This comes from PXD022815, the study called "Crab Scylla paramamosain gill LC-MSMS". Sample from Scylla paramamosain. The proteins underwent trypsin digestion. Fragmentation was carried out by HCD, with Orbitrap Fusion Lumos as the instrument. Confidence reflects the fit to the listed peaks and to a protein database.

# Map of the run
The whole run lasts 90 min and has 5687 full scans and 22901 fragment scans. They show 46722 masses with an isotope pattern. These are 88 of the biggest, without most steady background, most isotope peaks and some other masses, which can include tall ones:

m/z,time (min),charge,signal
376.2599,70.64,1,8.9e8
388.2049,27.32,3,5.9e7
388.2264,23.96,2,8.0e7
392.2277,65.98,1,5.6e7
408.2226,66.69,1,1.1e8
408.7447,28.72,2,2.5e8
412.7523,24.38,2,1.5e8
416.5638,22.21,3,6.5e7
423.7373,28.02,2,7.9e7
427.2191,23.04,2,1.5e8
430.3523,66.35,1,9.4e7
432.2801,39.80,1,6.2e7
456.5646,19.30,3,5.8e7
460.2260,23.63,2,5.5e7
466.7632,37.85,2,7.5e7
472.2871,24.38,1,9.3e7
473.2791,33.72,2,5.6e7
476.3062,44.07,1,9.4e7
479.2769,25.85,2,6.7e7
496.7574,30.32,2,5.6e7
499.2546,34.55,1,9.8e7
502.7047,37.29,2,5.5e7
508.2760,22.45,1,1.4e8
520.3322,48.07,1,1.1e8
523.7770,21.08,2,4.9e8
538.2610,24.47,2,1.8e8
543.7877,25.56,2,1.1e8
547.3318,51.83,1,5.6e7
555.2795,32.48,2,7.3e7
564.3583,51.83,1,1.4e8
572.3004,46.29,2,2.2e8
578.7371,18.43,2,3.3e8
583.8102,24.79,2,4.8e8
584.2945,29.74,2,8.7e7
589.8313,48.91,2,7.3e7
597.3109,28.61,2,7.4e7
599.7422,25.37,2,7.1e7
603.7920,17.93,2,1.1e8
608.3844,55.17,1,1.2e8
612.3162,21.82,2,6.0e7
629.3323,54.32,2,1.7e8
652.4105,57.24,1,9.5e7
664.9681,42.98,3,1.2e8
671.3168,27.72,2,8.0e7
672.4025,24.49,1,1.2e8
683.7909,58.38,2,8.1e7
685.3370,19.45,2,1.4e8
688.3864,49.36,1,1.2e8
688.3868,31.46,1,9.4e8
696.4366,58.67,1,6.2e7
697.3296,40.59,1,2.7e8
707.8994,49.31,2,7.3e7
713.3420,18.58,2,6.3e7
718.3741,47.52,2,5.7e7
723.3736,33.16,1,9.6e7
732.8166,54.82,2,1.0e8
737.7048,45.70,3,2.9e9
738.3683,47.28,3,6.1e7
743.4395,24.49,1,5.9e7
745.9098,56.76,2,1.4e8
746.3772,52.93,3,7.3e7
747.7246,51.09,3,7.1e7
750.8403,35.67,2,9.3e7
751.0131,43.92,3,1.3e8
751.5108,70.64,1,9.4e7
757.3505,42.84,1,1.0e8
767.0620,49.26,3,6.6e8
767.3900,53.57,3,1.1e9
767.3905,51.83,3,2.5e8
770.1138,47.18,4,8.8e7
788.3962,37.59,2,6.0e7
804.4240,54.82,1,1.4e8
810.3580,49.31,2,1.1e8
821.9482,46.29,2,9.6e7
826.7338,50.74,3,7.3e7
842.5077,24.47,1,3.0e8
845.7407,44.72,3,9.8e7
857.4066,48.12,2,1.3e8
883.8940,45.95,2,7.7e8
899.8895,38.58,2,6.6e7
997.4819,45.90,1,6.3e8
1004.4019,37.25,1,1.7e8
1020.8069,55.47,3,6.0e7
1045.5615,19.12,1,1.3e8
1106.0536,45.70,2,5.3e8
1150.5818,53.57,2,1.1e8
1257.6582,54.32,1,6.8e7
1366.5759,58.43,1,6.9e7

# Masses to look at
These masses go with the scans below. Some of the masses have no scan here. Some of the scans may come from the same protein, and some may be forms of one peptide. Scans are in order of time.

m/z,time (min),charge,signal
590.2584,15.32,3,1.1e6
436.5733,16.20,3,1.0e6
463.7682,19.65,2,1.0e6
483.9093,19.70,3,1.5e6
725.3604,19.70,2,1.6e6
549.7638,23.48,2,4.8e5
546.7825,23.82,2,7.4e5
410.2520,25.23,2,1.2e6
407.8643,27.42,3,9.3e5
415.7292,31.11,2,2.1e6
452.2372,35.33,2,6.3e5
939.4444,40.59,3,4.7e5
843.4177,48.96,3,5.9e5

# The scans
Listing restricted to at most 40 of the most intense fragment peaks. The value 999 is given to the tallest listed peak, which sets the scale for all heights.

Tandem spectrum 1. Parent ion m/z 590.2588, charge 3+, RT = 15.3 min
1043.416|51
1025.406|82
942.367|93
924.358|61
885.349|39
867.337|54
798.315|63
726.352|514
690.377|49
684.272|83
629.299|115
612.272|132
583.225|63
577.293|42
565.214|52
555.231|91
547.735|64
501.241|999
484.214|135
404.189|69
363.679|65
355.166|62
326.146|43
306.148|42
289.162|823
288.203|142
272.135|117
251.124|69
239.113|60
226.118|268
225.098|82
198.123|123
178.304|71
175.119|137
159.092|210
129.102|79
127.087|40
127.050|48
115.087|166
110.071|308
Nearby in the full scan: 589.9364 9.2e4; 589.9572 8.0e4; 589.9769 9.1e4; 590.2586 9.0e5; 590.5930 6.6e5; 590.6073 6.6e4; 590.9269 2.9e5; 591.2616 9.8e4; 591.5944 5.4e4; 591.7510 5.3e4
Putative peptide: GDWSHTGGSGTPQPDNR (prob. 0.99)
From: C-type lectin domain-containing protein (O3P69_014617, A0AAW0TXV9)
Peak assignments: 110.071: immonium H; 159.092: immonium W; 175.119: y1; 198.123: internal-PQ-CO; 225.098: internal-SH; 226.118: internal-PQ; 239.113: internal-HT; 251.124: y4 2+; 272.135: y2-NH3; 289.162: y2; 306.148: y5-H2O 2+; 326.146: internal-SHT; 355.166: y6-NH3 2+; 363.679: y6 2+; 404.189: y3; 484.214: y4-NH3; 501.241: y4; 555.231: a5; 565.214: b5-H2O; 583.225: b5; 612.272: y5-NH3; 629.299: y5; 684.272: b6; 726.352: y6; 798.315: b8; 867.337: b9-H2O; 885.349: b9; 924.358: b10-H2O; 942.367: b10; 1025.406: b11-H2O; 1043.416: b11

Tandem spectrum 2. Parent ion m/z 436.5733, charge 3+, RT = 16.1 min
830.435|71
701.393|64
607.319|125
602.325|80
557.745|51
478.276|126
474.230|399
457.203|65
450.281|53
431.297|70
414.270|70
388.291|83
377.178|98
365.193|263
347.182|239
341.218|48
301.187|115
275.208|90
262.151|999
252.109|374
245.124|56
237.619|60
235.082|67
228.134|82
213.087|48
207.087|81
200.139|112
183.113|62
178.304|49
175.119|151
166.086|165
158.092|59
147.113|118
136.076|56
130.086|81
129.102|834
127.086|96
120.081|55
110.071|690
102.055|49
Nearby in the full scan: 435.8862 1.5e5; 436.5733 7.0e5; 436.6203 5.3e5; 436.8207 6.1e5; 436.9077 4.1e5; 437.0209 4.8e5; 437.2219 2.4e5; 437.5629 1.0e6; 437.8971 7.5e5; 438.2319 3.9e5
Putative peptide: HNLIEVKPDSR (prob. 0.99)
From: Sulfide:quinone oxidoreductase, mitochondrial (O3P69_016764, A0AAW0T2D9)
Peak assignments: 102.055: immonium E; 110.071: immonium H; 158.092: y1-NH3; 175.119: y1; 200.139: internal-NL-CO; 213.087: internal-PD; 228.134: internal-NL; 235.082: b2-NH3; 237.619: y4 2+; 245.124: y2-NH3; 252.109: b2; 262.151: y2; 341.218: internal-NLI; 347.182: b3-H2O; 365.193: b3; 377.178: y3; 450.281: a4; 457.203: y4-NH3; 474.230: y4; 478.276: b4; 602.325: y5; 607.319: b5; 701.393: y6; 830.435: y7

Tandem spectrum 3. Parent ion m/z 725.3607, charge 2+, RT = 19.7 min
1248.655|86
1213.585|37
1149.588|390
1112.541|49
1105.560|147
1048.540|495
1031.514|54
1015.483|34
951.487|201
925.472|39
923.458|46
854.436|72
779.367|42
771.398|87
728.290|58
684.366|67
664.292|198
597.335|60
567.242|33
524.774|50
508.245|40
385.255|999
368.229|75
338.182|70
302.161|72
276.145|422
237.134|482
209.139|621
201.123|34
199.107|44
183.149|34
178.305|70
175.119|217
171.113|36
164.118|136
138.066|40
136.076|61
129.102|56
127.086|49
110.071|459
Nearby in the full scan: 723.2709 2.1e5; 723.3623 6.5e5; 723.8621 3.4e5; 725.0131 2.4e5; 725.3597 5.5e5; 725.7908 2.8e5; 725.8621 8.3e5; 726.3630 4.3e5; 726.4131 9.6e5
Putative peptide: HVTPPM(+15.99)SSPDPLR (prob. 0.99)
From: Sulfide:quinone oxidoreductase, mitochondrial (O3P69_016764, A0AAW0T2D9)
Peak assignments: 110.071: immonium H; 171.113: internal-TP-CO; 175.119: y1; 199.107: internal-TP; 201.123: internal-VT; 209.139: a2; 237.134: b2; 338.182: b3; 368.229: y3-NH3; 385.255: y3; 508.245: y9 2+; 597.335: y5; 684.366: y6; 771.398: y7; 854.436: y8-CH4SO; 951.487: y9-CH4SO; 1015.483: y9; 1048.540: y10-CH4SO; 1112.541: y10; 1149.588: y11-CH4SO; 1213.585: y11; 1248.655: y12-CH4SO

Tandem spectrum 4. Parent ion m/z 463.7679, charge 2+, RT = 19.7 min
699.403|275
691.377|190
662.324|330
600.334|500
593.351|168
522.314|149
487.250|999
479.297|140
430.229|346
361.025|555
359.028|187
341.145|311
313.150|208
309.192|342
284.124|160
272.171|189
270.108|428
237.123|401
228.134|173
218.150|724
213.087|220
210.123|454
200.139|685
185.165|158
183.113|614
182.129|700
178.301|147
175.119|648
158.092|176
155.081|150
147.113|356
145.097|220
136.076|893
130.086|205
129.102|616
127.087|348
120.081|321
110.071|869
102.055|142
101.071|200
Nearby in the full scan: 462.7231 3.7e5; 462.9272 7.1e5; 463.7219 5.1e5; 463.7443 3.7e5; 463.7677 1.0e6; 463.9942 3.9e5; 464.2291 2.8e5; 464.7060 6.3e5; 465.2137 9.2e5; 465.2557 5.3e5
Putative peptide: QVVLGPDAK (prob. 0.99)
From: Nucleoplasmin core domain-containing protein (O3P69_009217, A0AAW0TBZ1)
Peak assignments: 101.071: a1; 129.102: y1-H2O; 130.086: y1-NH3; 147.113: y1; 200.139: a2; 210.123: b2-H2O; 218.150: y2; 228.134: b2; 270.108: internal-GPD; 284.124: internal-PDA; 309.192: b3-H2O; 341.145: internal-GPDA; 430.229: y4; 479.297: b5-H2O; 487.250: y5; 600.334: y6; 691.377: b7-H2O; 699.403: y7

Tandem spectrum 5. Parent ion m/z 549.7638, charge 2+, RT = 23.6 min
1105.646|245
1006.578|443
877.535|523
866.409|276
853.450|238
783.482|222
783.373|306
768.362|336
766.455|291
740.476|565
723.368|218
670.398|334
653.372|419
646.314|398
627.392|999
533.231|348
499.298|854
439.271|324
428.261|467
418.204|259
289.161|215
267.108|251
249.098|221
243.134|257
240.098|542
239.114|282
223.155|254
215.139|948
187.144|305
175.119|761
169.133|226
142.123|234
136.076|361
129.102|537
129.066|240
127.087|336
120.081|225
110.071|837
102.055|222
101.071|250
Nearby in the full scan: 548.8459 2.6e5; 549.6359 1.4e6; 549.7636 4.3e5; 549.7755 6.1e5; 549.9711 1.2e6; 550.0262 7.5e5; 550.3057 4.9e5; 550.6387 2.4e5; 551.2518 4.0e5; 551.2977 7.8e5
Putative peptide: NNFYQDGIK (prob. 0.55); something unlisted (prob. 0.45)
From: C-type lectin domain-containing protein (O3P69_014617, A0AAW0TXV9), if the peptide is right
Peak assignments: 101.071: immonium Q; 120.081: immonium F; 129.102: y1-H2O; 136.076: immonium Y; 723.368: y6

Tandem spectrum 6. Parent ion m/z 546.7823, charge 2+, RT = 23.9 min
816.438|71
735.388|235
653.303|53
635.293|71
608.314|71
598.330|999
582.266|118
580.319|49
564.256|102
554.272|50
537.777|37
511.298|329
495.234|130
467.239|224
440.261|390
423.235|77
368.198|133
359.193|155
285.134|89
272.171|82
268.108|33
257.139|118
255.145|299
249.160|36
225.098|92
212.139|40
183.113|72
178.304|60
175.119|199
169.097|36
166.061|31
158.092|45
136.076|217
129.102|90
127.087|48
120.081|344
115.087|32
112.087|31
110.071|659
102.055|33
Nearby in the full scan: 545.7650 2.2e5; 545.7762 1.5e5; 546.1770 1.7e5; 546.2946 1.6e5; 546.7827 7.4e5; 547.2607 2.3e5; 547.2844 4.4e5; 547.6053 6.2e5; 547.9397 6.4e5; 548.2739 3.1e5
Putative peptide: (+43.01)-HRRC(+57.02)PAPR (prob. 0.40); something unlisted (prob. 0.60)
From: CUE domain-containing protein (O3P69_009376, A0AAW0SU33), if the peptide is right
Peak assignments: 110.071: immonium H; 112.087: immonium R-NH3; 158.092: y1-NH3; 175.119: y1; 255.145: y2-NH3; 272.171: y2; 423.235: y4-NH3; 440.261: y4; 537.777: parent-H2O 2+; 635.293: b4-H2O; 653.303: b4

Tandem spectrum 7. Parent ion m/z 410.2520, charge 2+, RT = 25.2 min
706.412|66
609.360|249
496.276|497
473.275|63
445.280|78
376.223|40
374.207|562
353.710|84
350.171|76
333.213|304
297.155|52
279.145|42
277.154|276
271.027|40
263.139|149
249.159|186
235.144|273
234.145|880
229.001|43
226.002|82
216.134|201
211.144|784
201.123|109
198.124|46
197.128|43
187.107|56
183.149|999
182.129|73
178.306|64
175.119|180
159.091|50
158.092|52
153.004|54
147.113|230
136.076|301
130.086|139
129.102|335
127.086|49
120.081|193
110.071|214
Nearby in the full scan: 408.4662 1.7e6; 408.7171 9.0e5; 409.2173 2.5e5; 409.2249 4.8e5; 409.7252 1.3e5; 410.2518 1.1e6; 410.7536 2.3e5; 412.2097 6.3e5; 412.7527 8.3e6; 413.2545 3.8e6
Putative peptide: IPIYVSK (prob. 0.99)
From: Nucleoplasmin core domain-containing protein (O3P69_009217, A0AAW0TBZ1)
Peak assignments: 129.102: y1-H2O; 130.086: y1-NH3; 136.076: immonium Y; 147.113: y1; 183.149: a2; 187.107: internal-VS; 211.144: b2; 216.134: y2-H2O; 234.145: y2; 235.144: internal-YV-CO; 249.159: internal-IY-CO; 263.139: internal-YV; 277.154: internal-IY; 333.213: y3; 350.171: internal-YVS; 353.710: y6 2+; 374.207: internal-PIY; 376.223: internal-IYV; 473.275: internal-PIYV; 496.276: y4; 609.360: y5; 706.412: y6

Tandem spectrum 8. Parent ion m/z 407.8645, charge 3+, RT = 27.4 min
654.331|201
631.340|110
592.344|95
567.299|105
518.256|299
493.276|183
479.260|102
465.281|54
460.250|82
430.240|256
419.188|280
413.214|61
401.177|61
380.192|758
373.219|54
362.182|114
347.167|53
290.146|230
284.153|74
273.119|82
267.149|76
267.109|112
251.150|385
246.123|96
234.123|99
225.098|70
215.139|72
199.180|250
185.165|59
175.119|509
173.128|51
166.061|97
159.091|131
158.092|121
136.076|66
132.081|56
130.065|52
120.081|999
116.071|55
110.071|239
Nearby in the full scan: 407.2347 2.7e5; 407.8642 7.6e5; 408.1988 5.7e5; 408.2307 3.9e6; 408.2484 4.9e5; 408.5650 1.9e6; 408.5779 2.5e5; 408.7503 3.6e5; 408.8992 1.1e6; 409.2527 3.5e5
Putative peptide: FFSWSHGPTR (prob. 0.99)
From: C-type lectin domain-containing protein (O3P69_014617, A0AAW0TXV9)
Peak assignments: 110.071: immonium H; 120.081: immonium F; 158.092: y1-NH3; 159.091: immonium W; 175.119: y1; 225.098: internal-SH; 267.149: a2; 284.153: y5 2+; 373.219: y3; 413.214: y4-NH3; 430.240: y4; 567.299: y5; 654.331: y6

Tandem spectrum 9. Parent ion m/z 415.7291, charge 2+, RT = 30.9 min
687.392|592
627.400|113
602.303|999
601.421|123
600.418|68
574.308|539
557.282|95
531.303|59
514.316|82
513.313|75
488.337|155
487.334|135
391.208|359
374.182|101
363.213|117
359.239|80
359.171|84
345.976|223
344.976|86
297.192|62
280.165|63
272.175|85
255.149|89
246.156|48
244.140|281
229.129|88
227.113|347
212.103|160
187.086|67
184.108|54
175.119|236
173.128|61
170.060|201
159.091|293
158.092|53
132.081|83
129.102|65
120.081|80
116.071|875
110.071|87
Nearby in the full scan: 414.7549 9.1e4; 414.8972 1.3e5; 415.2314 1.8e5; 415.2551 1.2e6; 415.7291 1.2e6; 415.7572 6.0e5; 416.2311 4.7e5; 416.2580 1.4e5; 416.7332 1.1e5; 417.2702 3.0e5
Putative peptide: SRFPNIP (prob. 0.85); something unlisted (prob. 0.15)
From: C-type lectin domain-containing protein (O3P69_014617, A0AAW0TXV9)
Peak assignments: 116.071: y1; 120.081: immonium F; 184.108: internal-PN-CO; 212.103: internal-PN; 227.113: b2-NH3; 244.140: b2; 359.171: internal-FPN; 363.213: a3; 374.182: b3-NH3; 391.208: b3; 574.308: a5; 602.303: b5

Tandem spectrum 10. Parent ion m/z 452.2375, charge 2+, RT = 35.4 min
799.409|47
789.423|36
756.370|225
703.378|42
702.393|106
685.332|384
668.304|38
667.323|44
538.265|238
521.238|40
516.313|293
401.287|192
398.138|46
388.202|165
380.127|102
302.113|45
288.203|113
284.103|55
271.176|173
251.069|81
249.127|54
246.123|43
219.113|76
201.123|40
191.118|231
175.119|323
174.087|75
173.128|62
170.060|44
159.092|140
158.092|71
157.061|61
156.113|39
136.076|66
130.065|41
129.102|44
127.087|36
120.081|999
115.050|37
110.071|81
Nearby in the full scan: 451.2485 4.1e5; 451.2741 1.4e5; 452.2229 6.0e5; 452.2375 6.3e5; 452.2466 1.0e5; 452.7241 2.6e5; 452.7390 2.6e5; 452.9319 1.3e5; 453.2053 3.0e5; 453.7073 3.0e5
Putative peptide: NSWDIIR (prob. 0.99)
From: Thrombospondin-like N-terminal domain-containing protein (O3P69_007548, A0AAW0V070)
Peak assignments: 158.092: y1-NH3; 159.092: immonium W; 174.087: a2; 175.119: y1; 271.176: y2-NH3; 288.203: y2; 401.287: y3; 516.313: y4; 702.393: y5; 789.423: y6

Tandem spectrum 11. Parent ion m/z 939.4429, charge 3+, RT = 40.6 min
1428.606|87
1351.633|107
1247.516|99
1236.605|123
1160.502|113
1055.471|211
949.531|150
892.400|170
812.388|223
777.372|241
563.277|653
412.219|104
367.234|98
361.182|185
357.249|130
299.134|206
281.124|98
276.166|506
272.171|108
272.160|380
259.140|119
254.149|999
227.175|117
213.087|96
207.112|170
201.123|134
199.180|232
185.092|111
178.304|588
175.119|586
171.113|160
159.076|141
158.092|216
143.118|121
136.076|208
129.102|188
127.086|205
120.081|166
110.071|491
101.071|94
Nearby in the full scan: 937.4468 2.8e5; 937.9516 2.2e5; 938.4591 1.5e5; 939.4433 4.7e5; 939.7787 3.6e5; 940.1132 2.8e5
Putative peptide: ASLILPSNIREDQDQEDDVDSAETR (prob. 0.90)
From: Integrin alpha-2 domain-containing protein (O3P69_010183, A0AAW0TUQ6)
Peak assignments: 101.071: immonium Q; 158.092: y1-NH3; 159.076: b2; 175.119: y1; 185.092: internal-PS; 199.180: internal-LI-CO; 201.123: internal-SL; 227.175: internal-LI; 254.149: b3-H2O; 259.140: y2-NH3; 272.160: b3; 276.166: y2; 281.124: internal-PSN-H2O; 299.134: internal-PSN; 367.234: b4-H2O; 412.219: internal-LPSN; 563.277: y5; 777.372: y7; 892.400: y8

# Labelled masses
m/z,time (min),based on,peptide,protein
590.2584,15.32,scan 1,GDWSHTGGSGTPQPDNR,C-type lectin domain-containing protein (A0AAW0TXV9)
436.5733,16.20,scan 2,HNLIEVKPDSR,"Sulfide:quinone oxidoreductase, mitochondrial (A0AAW0T2D9)"
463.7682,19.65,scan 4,QVVLGPDAK,Nucleoplasmin core domain-containing protein (A0AAW0TBZ1)
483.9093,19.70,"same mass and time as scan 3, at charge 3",HVTPPM(+15.99)SSPDPLR,"Sulfide:quinone oxidoreductase, mitochondrial (A0AAW0T2D9)"
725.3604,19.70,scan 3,HVTPPM(+15.99)SSPDPLR,"Sulfide:quinone oxidoreductase, mitochondrial (A0AAW0T2D9)"
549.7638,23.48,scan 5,NNFYQDGIK (uncertain),"C-type lectin domain-containing protein (A0AAW0TXV9), if the peptide is right"
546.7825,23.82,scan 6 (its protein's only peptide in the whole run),(+43.01)-HRRC(+57.02)PAPR (only a guess),"CUE domain-containing protein (A0AAW0SU33), if the peptide is right (rests on one peptide)"
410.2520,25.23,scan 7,IPIYVSK,Nucleoplasmin core domain-containing protein (A0AAW0TBZ1)
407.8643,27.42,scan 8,FFSWSHGPTR,C-type lectin domain-containing protein (A0AAW0TXV9)
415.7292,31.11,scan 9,SRFPNIP,C-type lectin domain-containing protein (A0AAW0TXV9)
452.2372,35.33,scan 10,NSWDIIR,Thrombospondin-like N-terminal domain-containing protein (A0AAW0V070)
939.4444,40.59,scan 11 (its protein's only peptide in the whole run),ASLILPSNIREDQDQEDDVDSAETR,Integrin alpha-2 domain-containing protein (A0AAW0TUQ6) (rests on one peptide)
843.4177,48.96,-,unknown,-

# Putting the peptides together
- Scans 1, 8 and 9: 3 peptides of C-type lectin domain-containing protein (O3P69_014617, A0AAW0TXV9). These scans cover residues 111-120, 209-225 and 275-281 of its 281 residues. Scan 5 may belong here too.
- Scans 2 and 3: 2 peptides of Sulfide:quinone oxidoreductase, mitochondrial (O3P69_016764, A0AAW0T2D9). These scans cover residues 279-289 and 311-323 of its 469 residues.
- Scans 4 and 7: 2 peptides of Nucleoplasmin core domain-containing protein (O3P69_009217, A0AAW0TBZ1). These scans cover residues 46-54 and 75-81 of its 158 residues.